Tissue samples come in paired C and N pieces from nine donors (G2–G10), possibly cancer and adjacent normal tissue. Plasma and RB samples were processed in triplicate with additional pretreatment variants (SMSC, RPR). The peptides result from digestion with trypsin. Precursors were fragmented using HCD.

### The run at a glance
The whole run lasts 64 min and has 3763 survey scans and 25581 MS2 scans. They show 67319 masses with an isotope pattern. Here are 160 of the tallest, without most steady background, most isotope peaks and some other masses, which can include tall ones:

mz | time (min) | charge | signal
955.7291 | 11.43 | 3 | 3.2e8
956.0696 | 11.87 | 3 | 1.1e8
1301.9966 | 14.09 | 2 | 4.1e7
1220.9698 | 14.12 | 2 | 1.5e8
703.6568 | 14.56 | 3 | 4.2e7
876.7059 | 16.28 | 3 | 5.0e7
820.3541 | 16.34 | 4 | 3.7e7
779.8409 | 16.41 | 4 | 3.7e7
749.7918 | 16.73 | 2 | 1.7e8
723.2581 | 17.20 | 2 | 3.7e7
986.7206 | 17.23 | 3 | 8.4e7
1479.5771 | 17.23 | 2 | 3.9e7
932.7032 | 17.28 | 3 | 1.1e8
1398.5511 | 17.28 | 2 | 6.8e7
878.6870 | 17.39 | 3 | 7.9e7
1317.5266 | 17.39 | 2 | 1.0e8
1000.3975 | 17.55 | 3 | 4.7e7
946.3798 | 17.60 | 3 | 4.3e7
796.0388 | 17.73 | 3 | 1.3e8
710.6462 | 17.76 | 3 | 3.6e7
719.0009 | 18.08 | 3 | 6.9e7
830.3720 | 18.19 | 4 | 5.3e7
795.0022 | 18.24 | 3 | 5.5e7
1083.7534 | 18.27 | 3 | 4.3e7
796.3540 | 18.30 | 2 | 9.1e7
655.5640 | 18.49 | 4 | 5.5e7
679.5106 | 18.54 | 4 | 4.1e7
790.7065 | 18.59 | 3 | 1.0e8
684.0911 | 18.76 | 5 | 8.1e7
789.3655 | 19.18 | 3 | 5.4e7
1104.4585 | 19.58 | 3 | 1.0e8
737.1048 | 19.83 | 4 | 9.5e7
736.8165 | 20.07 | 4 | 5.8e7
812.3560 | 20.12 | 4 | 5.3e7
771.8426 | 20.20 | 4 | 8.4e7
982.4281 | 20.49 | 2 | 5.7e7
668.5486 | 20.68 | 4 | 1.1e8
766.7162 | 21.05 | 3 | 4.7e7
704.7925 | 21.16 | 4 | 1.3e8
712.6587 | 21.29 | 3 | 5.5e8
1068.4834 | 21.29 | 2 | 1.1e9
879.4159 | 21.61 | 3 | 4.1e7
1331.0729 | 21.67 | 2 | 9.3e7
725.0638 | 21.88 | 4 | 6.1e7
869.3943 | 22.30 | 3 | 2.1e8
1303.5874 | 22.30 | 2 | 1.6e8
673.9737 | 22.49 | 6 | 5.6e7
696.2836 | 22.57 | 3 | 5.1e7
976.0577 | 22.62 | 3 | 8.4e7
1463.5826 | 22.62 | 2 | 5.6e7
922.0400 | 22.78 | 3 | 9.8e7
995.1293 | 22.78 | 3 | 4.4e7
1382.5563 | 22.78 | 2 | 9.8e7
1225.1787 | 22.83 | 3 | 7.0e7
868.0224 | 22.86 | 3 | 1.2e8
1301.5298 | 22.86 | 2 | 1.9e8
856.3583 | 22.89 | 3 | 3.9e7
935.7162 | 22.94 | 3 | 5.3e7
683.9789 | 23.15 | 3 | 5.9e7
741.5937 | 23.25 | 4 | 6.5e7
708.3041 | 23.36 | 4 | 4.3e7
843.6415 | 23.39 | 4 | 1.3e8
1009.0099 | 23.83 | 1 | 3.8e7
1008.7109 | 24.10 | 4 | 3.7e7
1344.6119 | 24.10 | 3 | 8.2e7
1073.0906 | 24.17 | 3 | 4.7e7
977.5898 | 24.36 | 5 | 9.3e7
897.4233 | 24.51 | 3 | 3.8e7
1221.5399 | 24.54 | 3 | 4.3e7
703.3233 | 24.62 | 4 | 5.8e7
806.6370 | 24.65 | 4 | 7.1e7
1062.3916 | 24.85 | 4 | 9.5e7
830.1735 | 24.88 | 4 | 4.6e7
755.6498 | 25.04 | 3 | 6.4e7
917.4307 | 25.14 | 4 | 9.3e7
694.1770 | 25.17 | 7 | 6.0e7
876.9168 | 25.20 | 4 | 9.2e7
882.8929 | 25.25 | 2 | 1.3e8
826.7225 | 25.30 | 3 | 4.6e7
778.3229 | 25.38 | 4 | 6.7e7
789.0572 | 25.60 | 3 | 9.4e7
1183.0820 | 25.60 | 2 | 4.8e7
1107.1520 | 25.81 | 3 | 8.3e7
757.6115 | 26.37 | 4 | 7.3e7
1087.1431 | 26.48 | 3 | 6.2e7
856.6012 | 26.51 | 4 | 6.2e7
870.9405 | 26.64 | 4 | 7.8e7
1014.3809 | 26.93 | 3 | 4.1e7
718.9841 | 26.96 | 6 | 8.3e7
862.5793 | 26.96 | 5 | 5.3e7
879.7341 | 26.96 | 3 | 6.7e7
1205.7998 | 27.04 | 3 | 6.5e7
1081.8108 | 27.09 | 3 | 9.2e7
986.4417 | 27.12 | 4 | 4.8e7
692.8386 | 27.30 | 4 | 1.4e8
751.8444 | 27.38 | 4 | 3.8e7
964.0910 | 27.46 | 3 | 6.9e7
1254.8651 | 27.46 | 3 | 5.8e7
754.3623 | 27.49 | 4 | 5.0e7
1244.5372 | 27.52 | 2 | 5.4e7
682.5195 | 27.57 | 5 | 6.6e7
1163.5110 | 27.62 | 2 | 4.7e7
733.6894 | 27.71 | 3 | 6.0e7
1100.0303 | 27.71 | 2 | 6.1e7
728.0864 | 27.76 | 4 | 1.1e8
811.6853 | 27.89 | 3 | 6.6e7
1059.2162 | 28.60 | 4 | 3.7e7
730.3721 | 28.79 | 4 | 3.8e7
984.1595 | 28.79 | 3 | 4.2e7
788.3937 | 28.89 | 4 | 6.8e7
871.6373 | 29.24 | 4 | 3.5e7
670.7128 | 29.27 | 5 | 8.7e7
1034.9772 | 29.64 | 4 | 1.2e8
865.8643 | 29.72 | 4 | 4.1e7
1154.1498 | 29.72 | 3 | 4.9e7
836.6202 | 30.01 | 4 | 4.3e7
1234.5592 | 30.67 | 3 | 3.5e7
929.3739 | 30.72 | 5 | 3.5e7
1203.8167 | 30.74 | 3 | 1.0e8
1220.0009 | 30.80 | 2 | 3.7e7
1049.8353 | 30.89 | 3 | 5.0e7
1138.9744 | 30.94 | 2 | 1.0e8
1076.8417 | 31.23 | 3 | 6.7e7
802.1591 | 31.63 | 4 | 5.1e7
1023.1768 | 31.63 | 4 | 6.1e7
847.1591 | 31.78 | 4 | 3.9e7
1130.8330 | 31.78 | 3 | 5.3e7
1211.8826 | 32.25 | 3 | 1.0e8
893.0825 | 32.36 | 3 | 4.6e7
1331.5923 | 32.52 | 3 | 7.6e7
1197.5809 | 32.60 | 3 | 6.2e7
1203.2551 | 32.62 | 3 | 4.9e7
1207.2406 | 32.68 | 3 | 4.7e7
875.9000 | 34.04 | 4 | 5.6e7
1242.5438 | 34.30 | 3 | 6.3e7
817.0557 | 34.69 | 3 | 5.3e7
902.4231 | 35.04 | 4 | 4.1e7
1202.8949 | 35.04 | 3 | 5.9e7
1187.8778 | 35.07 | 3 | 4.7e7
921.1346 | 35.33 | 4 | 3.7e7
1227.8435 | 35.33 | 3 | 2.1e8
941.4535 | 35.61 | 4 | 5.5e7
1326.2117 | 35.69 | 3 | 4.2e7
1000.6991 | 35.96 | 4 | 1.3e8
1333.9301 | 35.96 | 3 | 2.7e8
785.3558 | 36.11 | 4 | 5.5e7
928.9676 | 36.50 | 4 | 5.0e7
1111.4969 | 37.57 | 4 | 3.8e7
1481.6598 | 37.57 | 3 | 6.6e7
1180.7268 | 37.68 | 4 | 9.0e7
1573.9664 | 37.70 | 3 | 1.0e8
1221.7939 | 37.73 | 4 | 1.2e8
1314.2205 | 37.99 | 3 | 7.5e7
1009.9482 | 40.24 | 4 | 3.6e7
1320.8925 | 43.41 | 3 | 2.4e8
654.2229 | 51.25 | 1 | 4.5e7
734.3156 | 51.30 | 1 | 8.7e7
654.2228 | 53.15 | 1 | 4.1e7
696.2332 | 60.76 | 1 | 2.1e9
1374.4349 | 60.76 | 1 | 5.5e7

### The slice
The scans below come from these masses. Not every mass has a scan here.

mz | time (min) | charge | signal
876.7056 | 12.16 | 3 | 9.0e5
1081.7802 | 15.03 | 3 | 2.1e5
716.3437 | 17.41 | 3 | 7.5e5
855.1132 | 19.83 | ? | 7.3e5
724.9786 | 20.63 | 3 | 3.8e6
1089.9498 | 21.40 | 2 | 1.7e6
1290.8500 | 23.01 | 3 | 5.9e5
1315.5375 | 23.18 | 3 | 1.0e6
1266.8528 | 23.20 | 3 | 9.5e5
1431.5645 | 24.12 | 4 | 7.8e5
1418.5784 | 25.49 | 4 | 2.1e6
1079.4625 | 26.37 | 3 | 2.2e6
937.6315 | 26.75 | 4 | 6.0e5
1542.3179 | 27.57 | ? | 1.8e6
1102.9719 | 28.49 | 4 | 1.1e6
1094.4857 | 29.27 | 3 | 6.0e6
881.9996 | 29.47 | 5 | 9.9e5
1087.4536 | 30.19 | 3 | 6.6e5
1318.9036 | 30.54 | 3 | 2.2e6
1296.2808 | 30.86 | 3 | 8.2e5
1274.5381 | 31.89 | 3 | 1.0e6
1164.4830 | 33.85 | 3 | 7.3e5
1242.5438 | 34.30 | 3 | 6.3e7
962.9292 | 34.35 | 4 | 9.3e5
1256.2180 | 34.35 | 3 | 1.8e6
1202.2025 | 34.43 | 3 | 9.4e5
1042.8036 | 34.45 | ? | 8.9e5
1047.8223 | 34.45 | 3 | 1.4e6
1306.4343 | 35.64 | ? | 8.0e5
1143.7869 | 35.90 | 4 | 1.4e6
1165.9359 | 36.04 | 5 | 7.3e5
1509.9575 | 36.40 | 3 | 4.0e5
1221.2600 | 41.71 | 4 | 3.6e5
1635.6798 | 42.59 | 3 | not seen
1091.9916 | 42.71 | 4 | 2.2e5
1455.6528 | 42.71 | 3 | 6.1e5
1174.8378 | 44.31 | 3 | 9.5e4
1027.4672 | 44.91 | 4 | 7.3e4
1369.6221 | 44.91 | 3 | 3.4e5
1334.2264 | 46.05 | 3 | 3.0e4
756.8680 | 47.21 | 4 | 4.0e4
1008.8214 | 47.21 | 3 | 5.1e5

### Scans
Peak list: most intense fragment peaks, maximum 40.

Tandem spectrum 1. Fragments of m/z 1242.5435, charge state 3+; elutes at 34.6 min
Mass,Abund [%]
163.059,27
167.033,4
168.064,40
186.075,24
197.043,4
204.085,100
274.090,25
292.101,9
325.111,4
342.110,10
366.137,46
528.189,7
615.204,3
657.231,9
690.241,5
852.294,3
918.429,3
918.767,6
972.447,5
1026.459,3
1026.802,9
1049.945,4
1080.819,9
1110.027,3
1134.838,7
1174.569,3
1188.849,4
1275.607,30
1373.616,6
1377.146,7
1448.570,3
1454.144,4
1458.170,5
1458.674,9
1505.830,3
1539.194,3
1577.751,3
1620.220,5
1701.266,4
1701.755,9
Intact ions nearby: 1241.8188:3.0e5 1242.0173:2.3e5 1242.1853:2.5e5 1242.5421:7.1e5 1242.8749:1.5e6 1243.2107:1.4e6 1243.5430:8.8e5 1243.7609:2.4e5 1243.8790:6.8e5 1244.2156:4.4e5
Candidates, best first: unassigned

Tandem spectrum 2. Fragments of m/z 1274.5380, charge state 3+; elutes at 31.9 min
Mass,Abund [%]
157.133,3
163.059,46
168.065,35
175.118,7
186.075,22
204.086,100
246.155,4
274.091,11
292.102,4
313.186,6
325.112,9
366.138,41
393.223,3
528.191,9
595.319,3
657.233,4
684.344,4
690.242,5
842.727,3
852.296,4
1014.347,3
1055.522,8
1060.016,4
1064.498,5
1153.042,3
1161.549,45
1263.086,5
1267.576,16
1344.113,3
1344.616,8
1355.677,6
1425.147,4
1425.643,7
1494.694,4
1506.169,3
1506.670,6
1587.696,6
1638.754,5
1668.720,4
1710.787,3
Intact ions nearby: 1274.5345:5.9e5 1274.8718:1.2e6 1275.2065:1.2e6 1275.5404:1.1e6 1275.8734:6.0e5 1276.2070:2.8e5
Candidates, best first:
1. ALQWNAGSGGLPENETTFAR plus an N-glycan near 1703 Da; its composition is open - 0.90
Peak assignments:
m/z 157.13: a2
m/z 168.07: oxonium HexNAc-2H2O
m/z 175.12: y1
m/z 186.08: oxonium HexNAc-H2O
m/z 204.09: oxonium HexNAc
m/z 246.16: y2
m/z 313.19: b3
m/z 366.14: oxonium HexHexNAc
m/z 393.22: y3
m/z 528.19: oxonium Hex2HexNAc
m/z 595.32: y5
m/z 684.34: b6
m/z 1055.52: b11
m/z 1060.02: Y0^2
m/z 1064.50: y9
m/z 1161.55: Y1^2
m/z 1263.09: Y2^2
m/z 1344.11: Y3^2
m/z 1344.62: Y3^2 13C
m/z 1425.15: Y4^2
m/z 1425.64: Y4^2 13C
m/z 1506.17: Y5^2
m/z 1506.67: Y5^2 13C

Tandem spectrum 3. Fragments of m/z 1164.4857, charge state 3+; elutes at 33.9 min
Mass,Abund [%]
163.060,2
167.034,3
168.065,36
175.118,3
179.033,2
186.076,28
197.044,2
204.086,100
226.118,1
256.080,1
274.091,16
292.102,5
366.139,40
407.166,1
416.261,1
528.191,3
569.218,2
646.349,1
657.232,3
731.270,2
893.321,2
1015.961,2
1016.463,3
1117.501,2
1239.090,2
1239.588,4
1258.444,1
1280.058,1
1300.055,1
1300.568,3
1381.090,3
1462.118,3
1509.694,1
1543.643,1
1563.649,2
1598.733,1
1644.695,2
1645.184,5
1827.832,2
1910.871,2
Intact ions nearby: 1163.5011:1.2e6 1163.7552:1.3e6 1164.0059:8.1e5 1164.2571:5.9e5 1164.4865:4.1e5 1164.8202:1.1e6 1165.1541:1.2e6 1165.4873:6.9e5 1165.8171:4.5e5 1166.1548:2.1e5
Candidates, best first:
1. GTFTDC(cam)ALANMTEQIR plus an N-glycan near 1664 Da; its composition is open - 0.90
Peak assignments:
m/z 168.07: oxonium HexNAc-2H2O
m/z 175.12: y1
m/z 186.08: oxonium HexNAc-H2O
m/z 204.09: oxonium HexNAc
m/z 366.14: oxonium HexHexNAc
m/z 416.26: y3
m/z 528.19: oxonium Hex2HexNAc
m/z 646.35: y5
m/z 1015.96: Y1^2
m/z 1016.46: Y1^2 13C
m/z 1117.50: Y2^2
m/z 1827.83: Y0

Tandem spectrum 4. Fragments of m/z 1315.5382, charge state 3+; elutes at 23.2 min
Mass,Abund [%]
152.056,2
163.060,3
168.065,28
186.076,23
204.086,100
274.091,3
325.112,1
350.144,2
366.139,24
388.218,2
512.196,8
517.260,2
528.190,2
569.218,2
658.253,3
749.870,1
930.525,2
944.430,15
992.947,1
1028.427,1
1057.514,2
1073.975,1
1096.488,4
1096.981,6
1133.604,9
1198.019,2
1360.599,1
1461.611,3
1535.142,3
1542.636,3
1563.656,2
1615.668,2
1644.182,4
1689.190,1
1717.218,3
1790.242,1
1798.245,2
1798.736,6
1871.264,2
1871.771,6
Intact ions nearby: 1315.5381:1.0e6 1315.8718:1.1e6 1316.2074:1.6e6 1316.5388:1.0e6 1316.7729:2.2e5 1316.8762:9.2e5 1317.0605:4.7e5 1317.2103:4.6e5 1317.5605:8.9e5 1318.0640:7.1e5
Candidates, best first:
1. WNNTGC(cam)QALPSQDEGPSK carrying about 1956 Da of N-glycan of unsettled composition - 0.90
Peak assignments:
m/z 168.07: oxonium HexNAc-2H2O
m/z 186.08: oxonium HexNAc-H2O
m/z 204.09: oxonium HexNAc
m/z 366.14: oxonium HexHexNAc
m/z 388.22: y4
m/z 512.20: oxonium HexHexNAcFuc
m/z 517.26: y5
m/z 528.19: oxonium Hex2HexNAc
m/z 944.43: y9
m/z 1028.43: b9-17
m/z 1057.51: y10
m/z 1096.49: Y1^2
m/z 1096.98: Y1^2 13C
m/z 1198.02: Y2^2

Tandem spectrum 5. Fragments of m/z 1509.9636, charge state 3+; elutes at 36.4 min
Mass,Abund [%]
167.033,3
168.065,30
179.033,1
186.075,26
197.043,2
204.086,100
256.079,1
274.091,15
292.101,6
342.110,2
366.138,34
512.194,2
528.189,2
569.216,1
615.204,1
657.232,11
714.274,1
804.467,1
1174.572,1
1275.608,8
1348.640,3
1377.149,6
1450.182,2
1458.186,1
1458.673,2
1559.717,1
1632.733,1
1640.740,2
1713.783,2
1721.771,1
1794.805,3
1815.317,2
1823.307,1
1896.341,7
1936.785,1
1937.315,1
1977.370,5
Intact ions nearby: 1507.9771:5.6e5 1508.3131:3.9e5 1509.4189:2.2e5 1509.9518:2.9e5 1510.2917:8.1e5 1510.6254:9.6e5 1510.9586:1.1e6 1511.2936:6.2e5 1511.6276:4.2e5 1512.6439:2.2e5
Candidates, best first: no confident match

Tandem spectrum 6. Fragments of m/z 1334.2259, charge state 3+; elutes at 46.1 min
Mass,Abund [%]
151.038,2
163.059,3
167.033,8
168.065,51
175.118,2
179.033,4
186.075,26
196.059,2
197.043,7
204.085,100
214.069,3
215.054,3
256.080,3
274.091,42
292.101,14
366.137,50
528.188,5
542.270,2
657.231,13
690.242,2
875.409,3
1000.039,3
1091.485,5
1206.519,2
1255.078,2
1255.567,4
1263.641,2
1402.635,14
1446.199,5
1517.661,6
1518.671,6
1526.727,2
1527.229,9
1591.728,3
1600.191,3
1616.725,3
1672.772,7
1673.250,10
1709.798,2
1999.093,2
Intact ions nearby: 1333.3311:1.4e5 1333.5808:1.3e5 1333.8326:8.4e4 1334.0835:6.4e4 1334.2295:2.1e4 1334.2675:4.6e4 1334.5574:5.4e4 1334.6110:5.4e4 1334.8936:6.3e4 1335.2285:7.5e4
Candidates, best first:
1. FLNDSIVDPVDSEWFGFYR plus an N-glycan near 1695 Da; its composition is open - 0.90
Peak assignments:
m/z 168.07: oxonium HexNAc-2H2O
m/z 175.12: y1
m/z 186.08: oxonium HexNAc-H2O
m/z 204.09: oxonium HexNAc
m/z 274.09: oxonium NeuAc-H2O
m/z 292.10: oxonium NeuAc
m/z 366.14: oxonium HexHexNAc
m/z 528.19: oxonium Hex2HexNAc
m/z 542.27: y4
m/z 657.23: oxonium HexHexNAcNeuAc
m/z 875.41: y6
m/z 1091.49: y8
m/z 1206.52: y9
m/z 1255.08: Y1^2
m/z 1402.64: y11
m/z 1517.66: y12
m/z 1518.67: Y4^2
m/z 1616.73: y13

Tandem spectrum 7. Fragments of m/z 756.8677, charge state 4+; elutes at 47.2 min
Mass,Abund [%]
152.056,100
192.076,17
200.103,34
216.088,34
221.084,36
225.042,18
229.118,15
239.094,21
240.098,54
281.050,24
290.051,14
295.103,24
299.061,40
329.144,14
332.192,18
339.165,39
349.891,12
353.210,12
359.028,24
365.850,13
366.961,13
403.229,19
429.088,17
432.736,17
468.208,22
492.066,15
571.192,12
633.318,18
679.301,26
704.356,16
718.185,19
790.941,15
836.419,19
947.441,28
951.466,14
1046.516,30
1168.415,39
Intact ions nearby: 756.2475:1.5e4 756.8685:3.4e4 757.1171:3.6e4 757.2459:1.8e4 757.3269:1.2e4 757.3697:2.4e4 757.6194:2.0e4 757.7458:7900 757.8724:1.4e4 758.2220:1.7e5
Candidates, best first:
1. (pyro)-QQVEGTAQEAVSAAGAAAQQVVDQATEAGQK - 0.90
Peak assignments:
m/z 200.10: int AAG
m/z 240.10: b2
m/z 329.14: int AQE
m/z 332.19: y3
m/z 339.17: b3
m/z 403.23: y4
m/z 468.21: b4
m/z 633.32: y6
m/z 679.30: b7-18
m/z 704.36: y7
m/z 836.42: y17^2
m/z 947.44: y9
m/z 1046.52: y10

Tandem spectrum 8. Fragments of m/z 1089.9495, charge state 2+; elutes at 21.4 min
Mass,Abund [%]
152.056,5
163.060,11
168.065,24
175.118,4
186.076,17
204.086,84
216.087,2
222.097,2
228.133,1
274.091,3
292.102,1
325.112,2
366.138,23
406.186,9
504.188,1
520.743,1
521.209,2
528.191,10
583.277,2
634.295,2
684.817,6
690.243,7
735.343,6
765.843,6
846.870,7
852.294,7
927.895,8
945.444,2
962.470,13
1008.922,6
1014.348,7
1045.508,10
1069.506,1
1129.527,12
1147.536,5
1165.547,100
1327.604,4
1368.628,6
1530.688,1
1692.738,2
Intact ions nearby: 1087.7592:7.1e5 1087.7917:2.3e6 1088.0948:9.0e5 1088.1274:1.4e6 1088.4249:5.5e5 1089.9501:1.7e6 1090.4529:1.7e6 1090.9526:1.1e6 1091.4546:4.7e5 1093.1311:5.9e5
Candidates, best first:
1. NITLDC(cam)AR carrying about 1216 Da of N-glycan of unsettled composition - 0.90
Peak assignments:
m/z 168.07: oxonium HexNAc-2H2O
m/z 175.12: y1
m/z 186.08: oxonium HexNAc-H2O
m/z 204.09: oxonium HexNAc
m/z 228.13: b2
m/z 366.14: oxonium HexHexNAc
m/z 406.19: y3
m/z 504.19: y4-17
m/z 521.21: y4
m/z 528.19: oxonium Hex2HexNAc
m/z 583.28: Y1^2
m/z 634.30: y5
m/z 684.82: Y2^2
m/z 735.34: y6
m/z 765.84: Y3^2
m/z 846.87: Y4^2
m/z 927.90: Y5^2
m/z 962.47: Y0
m/z 1165.55: Y1
m/z 1368.63: Y2
m/z 1530.69: Y3
m/z 1692.74: Y4

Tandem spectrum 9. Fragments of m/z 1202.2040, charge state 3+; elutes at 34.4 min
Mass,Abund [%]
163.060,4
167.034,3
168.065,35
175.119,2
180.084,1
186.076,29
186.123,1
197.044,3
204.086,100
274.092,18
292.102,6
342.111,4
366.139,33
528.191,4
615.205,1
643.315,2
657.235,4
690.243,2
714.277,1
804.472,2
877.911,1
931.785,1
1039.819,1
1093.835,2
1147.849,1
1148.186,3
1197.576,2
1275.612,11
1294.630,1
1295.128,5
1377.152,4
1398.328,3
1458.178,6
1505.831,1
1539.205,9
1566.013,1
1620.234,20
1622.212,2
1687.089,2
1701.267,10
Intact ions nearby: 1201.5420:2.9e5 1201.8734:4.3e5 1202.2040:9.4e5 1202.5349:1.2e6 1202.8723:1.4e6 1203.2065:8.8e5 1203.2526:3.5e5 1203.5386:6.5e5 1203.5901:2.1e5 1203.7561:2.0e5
Candidates, best first: none found

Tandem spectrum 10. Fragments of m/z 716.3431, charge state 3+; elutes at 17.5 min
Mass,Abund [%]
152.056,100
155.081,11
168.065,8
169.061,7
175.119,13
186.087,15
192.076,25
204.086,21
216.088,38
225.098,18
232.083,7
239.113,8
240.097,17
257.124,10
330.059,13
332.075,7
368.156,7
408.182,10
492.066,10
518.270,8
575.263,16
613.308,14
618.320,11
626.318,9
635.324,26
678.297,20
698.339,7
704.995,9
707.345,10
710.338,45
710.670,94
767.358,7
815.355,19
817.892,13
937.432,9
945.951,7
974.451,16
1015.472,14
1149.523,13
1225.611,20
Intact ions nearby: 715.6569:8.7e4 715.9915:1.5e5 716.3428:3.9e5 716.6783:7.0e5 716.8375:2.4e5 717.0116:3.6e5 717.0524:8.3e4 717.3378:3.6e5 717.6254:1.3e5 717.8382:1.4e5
Candidates, best first:
1. QQQQTGNHPITVHC(cam)SAGAGR - 0.90
Peak assignments:
m/z 175.12: y1
m/z 186.09: int GAG
m/z 239.11: b2-18
m/z 240.10: b2-17
m/z 257.12: b2
m/z 368.16: b3-17
m/z 408.18: y8^2
m/z 518.27: y6
m/z 613.31: y12^2
m/z 678.30: y7
m/z 710.34: parent-18^3
m/z 710.67: parent-17^3
m/z 815.36: y8
m/z 817.89: y16^2
m/z 937.43: y18-17^2
m/z 945.95: y18^2
m/z 1015.47: y10
m/z 1225.61: y12

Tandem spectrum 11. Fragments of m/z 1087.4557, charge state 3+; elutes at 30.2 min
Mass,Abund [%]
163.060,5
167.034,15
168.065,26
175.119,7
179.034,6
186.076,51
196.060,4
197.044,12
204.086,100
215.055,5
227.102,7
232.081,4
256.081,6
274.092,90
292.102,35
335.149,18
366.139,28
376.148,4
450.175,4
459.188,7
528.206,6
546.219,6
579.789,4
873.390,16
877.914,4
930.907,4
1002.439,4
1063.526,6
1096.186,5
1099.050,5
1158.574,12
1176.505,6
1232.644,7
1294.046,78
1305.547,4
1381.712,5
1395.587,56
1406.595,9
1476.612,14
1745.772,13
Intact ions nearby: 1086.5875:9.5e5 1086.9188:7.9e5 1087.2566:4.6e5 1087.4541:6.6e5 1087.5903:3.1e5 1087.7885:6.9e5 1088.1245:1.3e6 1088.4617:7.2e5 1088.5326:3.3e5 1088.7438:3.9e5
Candidates, best first: unknown

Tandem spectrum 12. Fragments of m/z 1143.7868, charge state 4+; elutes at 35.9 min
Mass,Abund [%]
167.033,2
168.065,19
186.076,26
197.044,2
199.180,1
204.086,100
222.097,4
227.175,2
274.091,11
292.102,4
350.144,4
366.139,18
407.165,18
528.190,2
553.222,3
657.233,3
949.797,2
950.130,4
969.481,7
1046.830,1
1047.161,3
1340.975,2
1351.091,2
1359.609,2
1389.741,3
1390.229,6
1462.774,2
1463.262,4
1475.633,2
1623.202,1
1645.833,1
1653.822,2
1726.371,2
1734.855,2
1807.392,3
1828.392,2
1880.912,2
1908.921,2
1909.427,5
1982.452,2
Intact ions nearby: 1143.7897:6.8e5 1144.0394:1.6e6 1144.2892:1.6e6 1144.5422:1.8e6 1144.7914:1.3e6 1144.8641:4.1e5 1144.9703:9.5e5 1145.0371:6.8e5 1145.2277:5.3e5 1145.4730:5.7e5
Candidates, best first: unassigned

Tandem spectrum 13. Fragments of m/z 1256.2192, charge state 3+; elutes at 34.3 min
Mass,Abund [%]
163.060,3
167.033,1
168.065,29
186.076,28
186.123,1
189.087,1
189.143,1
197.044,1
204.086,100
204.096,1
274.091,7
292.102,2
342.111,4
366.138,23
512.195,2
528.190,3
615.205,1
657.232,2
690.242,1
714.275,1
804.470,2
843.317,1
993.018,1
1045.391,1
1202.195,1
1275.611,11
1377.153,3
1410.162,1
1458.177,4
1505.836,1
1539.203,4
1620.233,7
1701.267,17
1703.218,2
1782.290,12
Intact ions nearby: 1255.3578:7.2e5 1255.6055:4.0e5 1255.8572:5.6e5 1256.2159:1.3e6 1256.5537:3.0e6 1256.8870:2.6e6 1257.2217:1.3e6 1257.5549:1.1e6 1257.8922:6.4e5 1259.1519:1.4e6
Candidates, best first:
1. LAGKPTHVNVSVVMAEVDGTC(cam)Y, glycosylated (about 1420 Da of glycan, composition uncertain) - 0.90
Peak assignments:
m/z 168.07: oxonium HexNAc-2H2O
m/z 186.08: oxonium HexNAc-H2O
m/z 186.12: int GK
m/z 204.09: oxonium HexNAc
m/z 342.11: y2
m/z 366.14: oxonium HexHexNAc
m/z 528.19: oxonium Hex2HexNAc
m/z 615.21: y5
m/z 714.28: y6
m/z 804.47: b8
m/z 843.32: y7
m/z 1045.39: y9
m/z 1275.61: Y1^2
m/z 1377.15: Y2^2
m/z 1458.18: Y3^2
m/z 1539.20: Y4^2
m/z 1620.23: Y5^2

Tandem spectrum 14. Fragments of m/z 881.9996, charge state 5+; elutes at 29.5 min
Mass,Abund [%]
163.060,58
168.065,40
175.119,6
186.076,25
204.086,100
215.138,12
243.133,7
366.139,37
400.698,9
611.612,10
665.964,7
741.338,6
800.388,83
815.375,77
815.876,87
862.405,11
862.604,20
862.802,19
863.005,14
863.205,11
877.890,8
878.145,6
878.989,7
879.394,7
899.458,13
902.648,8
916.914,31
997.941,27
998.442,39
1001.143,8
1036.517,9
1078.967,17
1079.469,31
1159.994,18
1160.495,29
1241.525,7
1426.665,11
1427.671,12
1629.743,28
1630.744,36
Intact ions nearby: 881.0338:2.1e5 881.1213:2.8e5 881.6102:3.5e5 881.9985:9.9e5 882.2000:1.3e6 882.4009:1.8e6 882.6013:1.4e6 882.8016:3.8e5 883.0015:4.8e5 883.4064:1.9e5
Candidates, best first:
1. LES(ph)IDNHSSTGGQSDQGYGSKDELIKDDAEIHVPEEQAAR - 0.10
2. LESIDNHSSTGGQS(ph)DQGYGSKDELIKDDAEIHVPEEQAAR - 0.10
3. LESIDNHSS(ph)TGGQSDQGYGSKDELIKDDAEIHVPEEQAAR - 0.10
4. LESIDNHSSTGGQSDQGYGS(ph)KDELIKDDAEIHVPEEQAAR - 0.10
Too few site-determining ions to place the modification firmly.
Peak assignments under the best match:
m/z 175.12: y1
m/z 215.14: a2
m/z 243.13: b2
m/z 400.70: y7^2
m/z 800.39: y7
m/z 862.41: parent-98^5
m/z 862.60: parent-98^5 13C
m/z 862.80: parent-98^5 13C2
m/z 863.01: parent-98^5 13C3
m/z 899.46: y8
m/z 1036.52: y9

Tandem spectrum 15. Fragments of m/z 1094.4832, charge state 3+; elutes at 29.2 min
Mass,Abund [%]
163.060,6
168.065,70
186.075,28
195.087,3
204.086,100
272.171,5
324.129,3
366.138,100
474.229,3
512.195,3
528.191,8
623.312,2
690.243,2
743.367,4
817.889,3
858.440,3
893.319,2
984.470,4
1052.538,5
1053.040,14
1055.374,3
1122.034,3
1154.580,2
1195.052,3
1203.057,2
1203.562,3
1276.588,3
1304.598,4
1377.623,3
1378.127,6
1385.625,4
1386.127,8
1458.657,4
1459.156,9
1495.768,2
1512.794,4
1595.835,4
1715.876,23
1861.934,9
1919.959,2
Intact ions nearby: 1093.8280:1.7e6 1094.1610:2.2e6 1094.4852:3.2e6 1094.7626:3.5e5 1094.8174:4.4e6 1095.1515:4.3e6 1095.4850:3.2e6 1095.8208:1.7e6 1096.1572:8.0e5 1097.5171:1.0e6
Candidates, best first: not identified

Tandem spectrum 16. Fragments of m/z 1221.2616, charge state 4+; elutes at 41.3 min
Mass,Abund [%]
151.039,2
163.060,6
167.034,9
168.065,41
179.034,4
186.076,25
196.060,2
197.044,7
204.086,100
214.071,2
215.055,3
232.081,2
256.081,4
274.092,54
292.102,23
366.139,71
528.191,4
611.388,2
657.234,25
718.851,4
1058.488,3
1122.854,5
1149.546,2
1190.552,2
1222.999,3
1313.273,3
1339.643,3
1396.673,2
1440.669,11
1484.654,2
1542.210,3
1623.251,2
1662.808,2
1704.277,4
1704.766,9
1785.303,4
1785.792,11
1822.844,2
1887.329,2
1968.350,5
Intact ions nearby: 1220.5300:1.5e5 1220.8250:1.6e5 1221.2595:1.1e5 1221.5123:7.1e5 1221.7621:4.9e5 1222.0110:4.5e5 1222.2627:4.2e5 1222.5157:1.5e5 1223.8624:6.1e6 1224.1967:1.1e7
Candidates, best first: unknown

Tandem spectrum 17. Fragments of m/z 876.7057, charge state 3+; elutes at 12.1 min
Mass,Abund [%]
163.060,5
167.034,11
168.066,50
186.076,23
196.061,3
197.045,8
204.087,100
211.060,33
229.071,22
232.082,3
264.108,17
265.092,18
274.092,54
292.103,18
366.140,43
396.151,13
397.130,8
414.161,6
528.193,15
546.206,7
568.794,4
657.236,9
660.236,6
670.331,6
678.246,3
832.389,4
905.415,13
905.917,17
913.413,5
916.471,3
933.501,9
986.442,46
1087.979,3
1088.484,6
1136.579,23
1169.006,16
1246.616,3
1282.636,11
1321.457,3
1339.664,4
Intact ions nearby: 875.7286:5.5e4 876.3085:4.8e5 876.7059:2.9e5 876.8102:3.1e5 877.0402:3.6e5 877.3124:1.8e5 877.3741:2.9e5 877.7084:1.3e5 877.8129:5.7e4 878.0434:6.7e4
Candidates, best first: unassigned

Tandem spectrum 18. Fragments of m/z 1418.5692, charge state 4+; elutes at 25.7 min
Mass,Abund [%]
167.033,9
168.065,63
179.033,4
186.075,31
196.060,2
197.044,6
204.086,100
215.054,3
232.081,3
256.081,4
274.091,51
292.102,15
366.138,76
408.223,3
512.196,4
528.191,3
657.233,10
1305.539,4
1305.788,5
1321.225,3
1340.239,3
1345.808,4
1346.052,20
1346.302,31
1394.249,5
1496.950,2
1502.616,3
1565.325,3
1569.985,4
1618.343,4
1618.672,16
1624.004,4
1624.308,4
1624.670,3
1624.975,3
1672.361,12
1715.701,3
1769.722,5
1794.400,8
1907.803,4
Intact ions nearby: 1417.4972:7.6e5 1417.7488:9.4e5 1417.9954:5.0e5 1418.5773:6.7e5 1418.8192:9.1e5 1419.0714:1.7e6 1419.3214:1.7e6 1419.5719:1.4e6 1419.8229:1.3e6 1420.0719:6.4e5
Candidates, best first: no confident match

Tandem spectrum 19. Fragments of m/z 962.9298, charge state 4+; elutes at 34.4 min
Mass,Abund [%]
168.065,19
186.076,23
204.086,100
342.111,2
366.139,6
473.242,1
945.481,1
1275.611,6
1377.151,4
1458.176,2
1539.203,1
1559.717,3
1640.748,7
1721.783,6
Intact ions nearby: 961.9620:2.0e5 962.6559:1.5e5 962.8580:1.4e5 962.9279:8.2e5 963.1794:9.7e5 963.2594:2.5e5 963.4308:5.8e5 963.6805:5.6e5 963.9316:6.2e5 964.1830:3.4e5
Candidates, best first: not identified

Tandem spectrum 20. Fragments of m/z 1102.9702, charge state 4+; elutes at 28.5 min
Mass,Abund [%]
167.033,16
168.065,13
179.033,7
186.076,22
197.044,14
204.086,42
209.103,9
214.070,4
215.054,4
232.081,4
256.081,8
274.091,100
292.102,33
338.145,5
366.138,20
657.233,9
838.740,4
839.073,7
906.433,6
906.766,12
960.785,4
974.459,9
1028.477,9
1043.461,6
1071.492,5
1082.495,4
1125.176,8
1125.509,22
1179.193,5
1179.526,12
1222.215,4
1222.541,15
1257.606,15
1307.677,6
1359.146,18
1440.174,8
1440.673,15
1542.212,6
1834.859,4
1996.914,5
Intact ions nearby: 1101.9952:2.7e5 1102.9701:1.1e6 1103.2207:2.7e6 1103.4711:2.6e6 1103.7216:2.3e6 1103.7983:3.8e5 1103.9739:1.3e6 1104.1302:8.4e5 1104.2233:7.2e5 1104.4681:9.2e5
Candidates, best first: no reliable match

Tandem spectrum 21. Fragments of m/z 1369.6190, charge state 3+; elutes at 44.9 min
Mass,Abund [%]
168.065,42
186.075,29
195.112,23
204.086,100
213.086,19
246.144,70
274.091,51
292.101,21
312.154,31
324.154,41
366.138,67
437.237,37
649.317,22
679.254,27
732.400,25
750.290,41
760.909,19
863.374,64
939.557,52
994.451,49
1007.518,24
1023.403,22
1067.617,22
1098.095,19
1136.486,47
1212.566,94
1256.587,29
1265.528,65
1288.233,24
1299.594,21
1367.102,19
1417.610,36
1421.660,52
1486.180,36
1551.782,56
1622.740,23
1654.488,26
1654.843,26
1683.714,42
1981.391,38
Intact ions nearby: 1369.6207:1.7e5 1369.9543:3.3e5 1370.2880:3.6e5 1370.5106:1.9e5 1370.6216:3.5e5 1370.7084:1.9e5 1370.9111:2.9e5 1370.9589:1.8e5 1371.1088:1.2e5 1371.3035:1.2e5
Candidates, best first:
1. ADDTFEALC(cam)IEPFSSPPELPDVMKPQDSGSSANEQAVQ - 0.90
Peak assignments:
m/z 195.11: int PP
m/z 213.09: int PD
m/z 246.14: y2
m/z 312.15: int PDV
m/z 324.15: int PPE
m/z 437.24: int PPEL
m/z 649.32: int PPELPD
m/z 679.25: b6
m/z 750.29: b7
m/z 863.37: b8
m/z 994.45: y19^2
m/z 1023.40: b9
m/z 1136.49: b10
m/z 1212.57: y23^2
m/z 1265.53: b11
m/z 1299.59: y25^2
m/z 1417.61: y14
m/z 1421.66: y27^2
m/z 1486.18: y28^2
m/z 1622.74: y30^2
m/z 1683.71: b15

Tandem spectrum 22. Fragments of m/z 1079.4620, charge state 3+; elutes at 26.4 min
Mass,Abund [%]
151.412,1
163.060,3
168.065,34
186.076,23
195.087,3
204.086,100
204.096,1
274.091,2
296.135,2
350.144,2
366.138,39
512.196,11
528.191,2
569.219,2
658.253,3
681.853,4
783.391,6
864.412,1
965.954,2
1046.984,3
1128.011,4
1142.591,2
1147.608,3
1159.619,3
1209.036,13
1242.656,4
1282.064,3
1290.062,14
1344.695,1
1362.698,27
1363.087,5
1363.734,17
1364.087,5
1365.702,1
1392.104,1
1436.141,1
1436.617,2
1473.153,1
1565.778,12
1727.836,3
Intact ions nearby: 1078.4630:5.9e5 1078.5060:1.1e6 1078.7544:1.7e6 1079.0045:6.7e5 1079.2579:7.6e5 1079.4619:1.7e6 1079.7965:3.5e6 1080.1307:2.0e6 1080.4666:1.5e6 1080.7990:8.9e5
Candidates, best first:
1. GHTLTLNFTR carrying about 2077 Da of N-glycan of unsettled composition - 0.90
Peak assignments:
m/z 168.07: oxonium HexNAc-2H2O
m/z 186.08: oxonium HexNAc-H2O
m/z 195.09: b2
m/z 204.09: oxonium HexNAc
m/z 296.14: b3
m/z 366.14: oxonium HexHexNAc
m/z 512.20: oxonium HexHexNAcFuc
m/z 528.19: oxonium Hex2HexNAc
m/z 681.85: Y1^2
m/z 783.39: Y2^2
m/z 864.41: Y3^2
m/z 1159.62: Y0
m/z 1362.70: Y1
m/z 1565.78: Y2
m/z 1727.84: Y3

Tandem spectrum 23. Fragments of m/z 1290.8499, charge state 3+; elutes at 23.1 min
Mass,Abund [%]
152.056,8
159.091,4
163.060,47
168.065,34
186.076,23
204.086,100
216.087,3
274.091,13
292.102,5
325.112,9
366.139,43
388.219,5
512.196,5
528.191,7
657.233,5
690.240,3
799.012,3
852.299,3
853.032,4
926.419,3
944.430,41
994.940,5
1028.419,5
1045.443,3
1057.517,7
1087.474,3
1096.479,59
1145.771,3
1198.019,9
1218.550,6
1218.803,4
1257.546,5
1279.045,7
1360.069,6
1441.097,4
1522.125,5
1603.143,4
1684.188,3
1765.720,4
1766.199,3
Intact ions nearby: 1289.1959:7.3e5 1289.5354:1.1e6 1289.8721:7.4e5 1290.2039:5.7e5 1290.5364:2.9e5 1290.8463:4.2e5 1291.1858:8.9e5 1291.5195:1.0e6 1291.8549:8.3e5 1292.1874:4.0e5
Candidates, best first: unidentified

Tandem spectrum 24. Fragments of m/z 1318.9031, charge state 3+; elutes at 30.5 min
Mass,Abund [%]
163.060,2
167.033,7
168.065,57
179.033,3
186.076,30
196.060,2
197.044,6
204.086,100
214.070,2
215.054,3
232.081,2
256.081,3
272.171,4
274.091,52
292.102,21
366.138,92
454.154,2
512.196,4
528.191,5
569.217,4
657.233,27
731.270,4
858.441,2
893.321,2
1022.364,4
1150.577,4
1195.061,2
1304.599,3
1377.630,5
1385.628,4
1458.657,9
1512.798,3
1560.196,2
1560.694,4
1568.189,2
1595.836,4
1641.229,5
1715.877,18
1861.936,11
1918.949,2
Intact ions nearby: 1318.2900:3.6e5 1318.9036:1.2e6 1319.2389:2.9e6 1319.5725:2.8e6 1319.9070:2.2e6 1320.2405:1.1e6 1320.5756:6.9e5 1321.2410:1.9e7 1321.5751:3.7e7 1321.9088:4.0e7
Candidates, best first: none found

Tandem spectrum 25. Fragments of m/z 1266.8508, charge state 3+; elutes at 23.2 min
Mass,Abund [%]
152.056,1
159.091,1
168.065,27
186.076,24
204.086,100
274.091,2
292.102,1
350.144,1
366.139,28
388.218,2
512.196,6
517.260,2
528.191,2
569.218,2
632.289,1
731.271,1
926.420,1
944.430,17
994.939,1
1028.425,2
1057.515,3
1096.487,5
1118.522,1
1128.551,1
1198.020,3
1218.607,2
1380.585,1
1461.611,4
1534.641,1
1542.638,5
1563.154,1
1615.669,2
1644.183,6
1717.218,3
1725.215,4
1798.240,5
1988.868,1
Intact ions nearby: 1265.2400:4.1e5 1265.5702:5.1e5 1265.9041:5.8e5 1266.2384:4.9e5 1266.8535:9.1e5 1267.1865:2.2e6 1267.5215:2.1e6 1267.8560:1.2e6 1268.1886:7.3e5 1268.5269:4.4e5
Candidates, best first:
1. WNNTGC(cam)QALPSQDEGPSK, glycosylated (about 1810 Da of glycan, composition uncertain) - 0.90
Peak assignments:
m/z 159.09: Imm-W
m/z 168.07: oxonium HexNAc-2H2O
m/z 186.08: oxonium HexNAc-H2O
m/z 204.09: oxonium HexNAc
m/z 366.14: oxonium HexHexNAc
m/z 388.22: y4
m/z 512.20: oxonium HexHexNAcFuc
m/z 517.26: y5
m/z 528.19: oxonium Hex2HexNAc
m/z 632.29: y6
m/z 926.42: y9-18
m/z 944.43: y9
m/z 994.94: Y0^2
m/z 1028.43: b9-17
m/z 1057.52: y10
m/z 1096.49: Y1^2
m/z 1128.55: y11
m/z 1198.02: Y2^2
m/z 1988.87: Y0

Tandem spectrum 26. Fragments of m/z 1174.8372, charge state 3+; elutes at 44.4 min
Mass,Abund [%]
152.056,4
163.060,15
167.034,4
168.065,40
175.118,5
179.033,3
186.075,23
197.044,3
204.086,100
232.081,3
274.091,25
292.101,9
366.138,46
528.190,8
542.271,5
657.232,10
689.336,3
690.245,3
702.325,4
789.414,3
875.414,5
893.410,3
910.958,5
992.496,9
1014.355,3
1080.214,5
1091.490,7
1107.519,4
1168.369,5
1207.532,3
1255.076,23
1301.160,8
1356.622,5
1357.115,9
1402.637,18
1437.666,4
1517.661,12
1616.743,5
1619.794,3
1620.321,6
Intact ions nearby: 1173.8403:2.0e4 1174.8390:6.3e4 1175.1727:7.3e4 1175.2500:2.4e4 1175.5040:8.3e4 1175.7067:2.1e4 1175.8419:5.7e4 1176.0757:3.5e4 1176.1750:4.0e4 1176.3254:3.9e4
Candidates, best first:
1. FLNDSIVDPVDSEWFGFYR with an N-glycan of about 1216 Da, composition not settled - 0.90
Peak assignments:
m/z 168.07: oxonium HexNAc-2H2O
m/z 175.12: y1
m/z 186.08: oxonium HexNAc-H2O
m/z 204.09: oxonium HexNAc
m/z 366.14: oxonium HexHexNAc
m/z 528.19: oxonium Hex2HexNAc
m/z 542.27: y4
m/z 689.34: y5
m/z 789.41: b7
m/z 875.41: y6
m/z 1091.49: y8
m/z 1255.08: Y1^2
m/z 1356.62: Y2^2
m/z 1357.12: Y2^2 13C
m/z 1402.64: y11
m/z 1517.66: y12
m/z 1616.74: y13

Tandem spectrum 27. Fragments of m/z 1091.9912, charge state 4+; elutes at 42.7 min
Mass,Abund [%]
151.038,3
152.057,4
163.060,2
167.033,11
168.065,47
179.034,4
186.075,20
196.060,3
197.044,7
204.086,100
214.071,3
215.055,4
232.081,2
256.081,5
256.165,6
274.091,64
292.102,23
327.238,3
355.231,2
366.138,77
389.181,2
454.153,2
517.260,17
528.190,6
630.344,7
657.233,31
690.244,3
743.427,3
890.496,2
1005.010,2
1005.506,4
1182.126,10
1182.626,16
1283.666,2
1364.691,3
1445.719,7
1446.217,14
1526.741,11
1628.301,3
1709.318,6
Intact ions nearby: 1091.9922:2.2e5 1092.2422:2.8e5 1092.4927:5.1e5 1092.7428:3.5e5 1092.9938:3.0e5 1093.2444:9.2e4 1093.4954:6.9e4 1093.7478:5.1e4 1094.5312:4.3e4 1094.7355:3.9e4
Candidates, best first:
1. VVGVPYQGN(HexNAc4Hex5NeuAc2)ATALFILPSEGK - 0.90
Peak assignments:
m/z 168.07: oxonium HexNAc-2H2O
m/z 186.08: oxonium HexNAc-H2O
m/z 204.09: oxonium HexNAc
m/z 256.17: b3
m/z 274.09: oxonium NeuAc-H2O
m/z 292.10: oxonium NeuAc
m/z 327.24: a4
m/z 355.23: b4
m/z 366.14: oxonium HexHexNAc
m/z 389.18: int PYQ
m/z 517.26: y5
m/z 528.19: oxonium Hex2HexNAc
m/z 630.34: y6
m/z 657.23: oxonium HexHexNAcNeuAc
m/z 743.43: y7
m/z 890.50: y8
m/z 1182.13: Y1^2
m/z 1182.63: Y1^2 13C
m/z 1283.67: Y2^2
m/z 1364.69: Y3^2
m/z 1445.72: Y4^2
m/z 1446.22: Y4^2 13C
m/z 1526.74: Y5^2

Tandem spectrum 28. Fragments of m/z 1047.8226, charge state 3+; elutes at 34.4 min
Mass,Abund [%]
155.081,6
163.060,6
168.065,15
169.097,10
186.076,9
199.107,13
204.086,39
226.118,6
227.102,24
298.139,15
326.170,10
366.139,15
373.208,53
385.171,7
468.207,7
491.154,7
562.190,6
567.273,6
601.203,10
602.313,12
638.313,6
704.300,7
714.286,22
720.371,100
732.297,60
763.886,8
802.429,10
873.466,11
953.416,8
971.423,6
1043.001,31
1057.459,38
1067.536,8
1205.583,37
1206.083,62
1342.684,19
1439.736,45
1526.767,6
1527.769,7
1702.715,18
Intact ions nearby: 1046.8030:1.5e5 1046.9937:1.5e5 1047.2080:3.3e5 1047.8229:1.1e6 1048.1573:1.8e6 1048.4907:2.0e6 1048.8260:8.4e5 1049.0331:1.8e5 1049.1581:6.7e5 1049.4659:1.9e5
Candidates, best first:
1. SC(cam)DGAAGLPEVPAESSSSPPGSEVASLTQPEK - 0.90
Peak assignments:
m/z 155.08: int PG
m/z 169.10: int PA
m/z 199.11: int PE-28
m/z 226.12: int QP
m/z 227.10: int PE
m/z 298.14: int PAE
m/z 326.17: int PEV
m/z 373.21: y3
m/z 385.17: int PAES
m/z 468.21: int PPGSE
m/z 491.15: b5
m/z 562.19: b6
m/z 567.27: int PPGSEV
m/z 601.20: b7-18
m/z 602.31: y5
m/z 704.30: a8
m/z 714.29: b8-18
m/z 720.37: y14^2
m/z 732.30: b8
m/z 763.89: y15^2
m/z 802.43: y7
m/z 873.47: y8
m/z 1043.00: y21^2
m/z 1057.46: b11
m/z 1205.58: y24^2
m/z 1206.08: y24^2 13C
m/z 1342.68: y13
m/z 1439.74: y14
m/z 1526.77: y15
m/z 1527.77: y15 13C
m/z 1702.72: b18

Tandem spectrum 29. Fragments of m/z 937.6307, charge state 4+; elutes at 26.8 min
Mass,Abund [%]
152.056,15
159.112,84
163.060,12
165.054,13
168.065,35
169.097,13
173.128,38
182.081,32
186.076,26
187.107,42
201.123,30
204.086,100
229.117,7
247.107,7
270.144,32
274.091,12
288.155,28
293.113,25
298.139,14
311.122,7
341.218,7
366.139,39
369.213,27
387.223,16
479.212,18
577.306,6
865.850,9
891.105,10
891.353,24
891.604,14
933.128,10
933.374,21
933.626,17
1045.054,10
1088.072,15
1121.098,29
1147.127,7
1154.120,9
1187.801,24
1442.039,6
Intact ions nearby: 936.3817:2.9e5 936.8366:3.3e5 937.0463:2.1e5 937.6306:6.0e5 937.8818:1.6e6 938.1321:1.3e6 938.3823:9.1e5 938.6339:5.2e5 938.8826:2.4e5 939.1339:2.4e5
Candidates, best first: unidentified

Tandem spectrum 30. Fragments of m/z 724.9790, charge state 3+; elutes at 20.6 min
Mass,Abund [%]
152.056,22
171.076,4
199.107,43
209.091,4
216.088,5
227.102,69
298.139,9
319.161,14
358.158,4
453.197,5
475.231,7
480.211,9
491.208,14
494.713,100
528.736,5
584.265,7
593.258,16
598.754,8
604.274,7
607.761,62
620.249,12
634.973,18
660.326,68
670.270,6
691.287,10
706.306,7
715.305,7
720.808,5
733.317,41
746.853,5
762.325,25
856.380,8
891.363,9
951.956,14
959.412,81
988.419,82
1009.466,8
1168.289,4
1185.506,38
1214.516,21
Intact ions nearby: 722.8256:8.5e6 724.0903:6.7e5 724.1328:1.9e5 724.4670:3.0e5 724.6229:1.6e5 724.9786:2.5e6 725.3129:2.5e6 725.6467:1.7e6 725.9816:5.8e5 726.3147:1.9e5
Candidates, best first:
1. KSC(cam)VEEPEPEPEAAEGDGDK - 0.99
Peak assignments:
m/z 199.11: b2-17
m/z 209.09: int EP-18
m/z 227.10: int EP
m/z 298.14: int PEA
m/z 319.16: y3
m/z 358.16: b3-18
m/z 453.20: int EPEP
m/z 475.23: b4
m/z 480.21: b8^2
m/z 491.21: y5
m/z 494.71: y10^2
m/z 528.74: b9^2
m/z 593.26: b10^2
m/z 598.75: y12-18^2
m/z 604.27: b5
m/z 607.76: y12^2
m/z 620.25: y6
m/z 691.29: y7
m/z 706.31: b12^2
m/z 715.31: b6-18
m/z 720.81: y14^2
m/z 733.32: b6
m/z 762.33: y8
m/z 891.36: y9
m/z 959.41: b8
m/z 988.42: y10
m/z 1185.51: b10
m/z 1214.52: y12

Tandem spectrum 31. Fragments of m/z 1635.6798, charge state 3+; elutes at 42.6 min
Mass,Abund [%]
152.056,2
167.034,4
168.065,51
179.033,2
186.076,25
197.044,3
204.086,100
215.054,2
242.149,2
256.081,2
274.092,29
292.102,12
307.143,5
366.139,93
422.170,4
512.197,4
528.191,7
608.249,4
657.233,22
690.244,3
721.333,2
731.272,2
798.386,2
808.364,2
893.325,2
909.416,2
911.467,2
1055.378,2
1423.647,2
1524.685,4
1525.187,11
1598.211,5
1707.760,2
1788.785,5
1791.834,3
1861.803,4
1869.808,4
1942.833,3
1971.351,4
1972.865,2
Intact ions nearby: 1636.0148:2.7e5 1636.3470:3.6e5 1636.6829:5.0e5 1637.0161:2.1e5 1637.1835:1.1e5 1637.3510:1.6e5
Candidates, best first: unknown

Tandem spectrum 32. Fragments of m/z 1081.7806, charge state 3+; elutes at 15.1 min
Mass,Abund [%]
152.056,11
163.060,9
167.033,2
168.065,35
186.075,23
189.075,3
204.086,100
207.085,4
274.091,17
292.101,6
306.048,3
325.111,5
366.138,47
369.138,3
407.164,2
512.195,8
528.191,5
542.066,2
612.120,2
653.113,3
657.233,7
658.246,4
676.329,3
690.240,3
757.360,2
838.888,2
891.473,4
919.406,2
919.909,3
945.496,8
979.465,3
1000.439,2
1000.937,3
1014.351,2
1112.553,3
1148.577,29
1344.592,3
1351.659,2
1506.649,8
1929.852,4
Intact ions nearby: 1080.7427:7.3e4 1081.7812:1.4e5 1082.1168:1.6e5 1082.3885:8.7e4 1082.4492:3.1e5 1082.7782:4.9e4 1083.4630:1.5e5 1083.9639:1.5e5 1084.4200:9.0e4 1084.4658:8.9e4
Candidates, best first: not identified

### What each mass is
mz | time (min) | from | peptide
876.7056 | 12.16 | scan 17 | unknown
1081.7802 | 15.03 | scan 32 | unknown
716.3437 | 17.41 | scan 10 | QQQQTGNHPITVHC(cam)SAGAGR
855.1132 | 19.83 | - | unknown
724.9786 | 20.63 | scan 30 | KSC(cam)VEEPEPEPEAAEGDGDK
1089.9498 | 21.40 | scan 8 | NITLDC(cam)AR carrying about 1216 Da of N-glycan of unsettled composition
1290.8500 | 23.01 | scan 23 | unknown
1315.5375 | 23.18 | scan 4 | WNNTGC(cam)QALPSQDEGPSK with an N-glycan of about 1956 Da, composition not settled
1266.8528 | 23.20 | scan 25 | WNNTGC(cam)QALPSQDEGPSK plus an N-glycan near 1810 Da; its composition is open
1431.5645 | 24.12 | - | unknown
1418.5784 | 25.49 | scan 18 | unknown
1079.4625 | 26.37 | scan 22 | GHTLTLNFTR plus an N-glycan near 2077 Da; its composition is open
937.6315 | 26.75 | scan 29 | unknown
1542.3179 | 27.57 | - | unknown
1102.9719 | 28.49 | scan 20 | unknown
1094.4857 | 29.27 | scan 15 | unknown
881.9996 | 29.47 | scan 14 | LES(ph)IDNHSSTGGQSDQGYGSKDELIKDDAEIHVPEEQAAR (only a guess)
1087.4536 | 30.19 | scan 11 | unknown
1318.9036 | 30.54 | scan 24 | unknown
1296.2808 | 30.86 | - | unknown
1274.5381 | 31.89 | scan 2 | ALQWNAGSGGLPENETTFAR, glycosylated (about 1703 Da of glycan, composition uncertain)
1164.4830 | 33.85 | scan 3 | GTFTDC(cam)ALANMTEQIR plus an N-glycan near 1664 Da; its composition is open
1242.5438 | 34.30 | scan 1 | unknown
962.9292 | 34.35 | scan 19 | unknown
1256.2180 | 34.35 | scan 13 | LAGKPTHVNVSVVMAEVDGTC(cam)Y plus an N-glycan near 1420 Da; its composition is open
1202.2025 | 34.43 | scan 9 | unknown
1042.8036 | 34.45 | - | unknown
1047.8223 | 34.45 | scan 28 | SC(cam)DGAAGLPEVPAESSSSPPGSEVASLTQPEK
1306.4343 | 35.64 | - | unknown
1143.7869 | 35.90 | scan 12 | unknown
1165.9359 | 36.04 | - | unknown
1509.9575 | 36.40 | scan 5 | unknown
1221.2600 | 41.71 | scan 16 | unknown
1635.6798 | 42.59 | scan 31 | unknown
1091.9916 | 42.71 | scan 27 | VVGVPYQGN(HexNAc4Hex5NeuAc2)ATALFILPSEGK
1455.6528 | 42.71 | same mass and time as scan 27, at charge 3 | VVGVPYQGN(HexNAc4Hex5NeuAc2)ATALFILPSEGK
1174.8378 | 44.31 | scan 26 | FLNDSIVDPVDSEWFGFYR with an N-glycan of about 1216 Da, composition not settled
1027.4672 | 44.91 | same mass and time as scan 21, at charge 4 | ADDTFEALC(cam)IEPFSSPPELPDVMKPQDSGSSANEQAVQ
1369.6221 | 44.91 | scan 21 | ADDTFEALC(cam)IEPFSSPPELPDVMKPQDSGSSANEQAVQ
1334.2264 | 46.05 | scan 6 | FLNDSIVDPVDSEWFGFYR, glycosylated (about 1695 Da of glycan, composition uncertain)
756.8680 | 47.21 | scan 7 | (pyro)-QQVEGTAQEAVSAAGAAAQQVVDQATEAGQK
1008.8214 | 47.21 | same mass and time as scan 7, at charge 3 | (pyro)-QQVEGTAQEAVSAAGAAAQQVVDQATEAGQK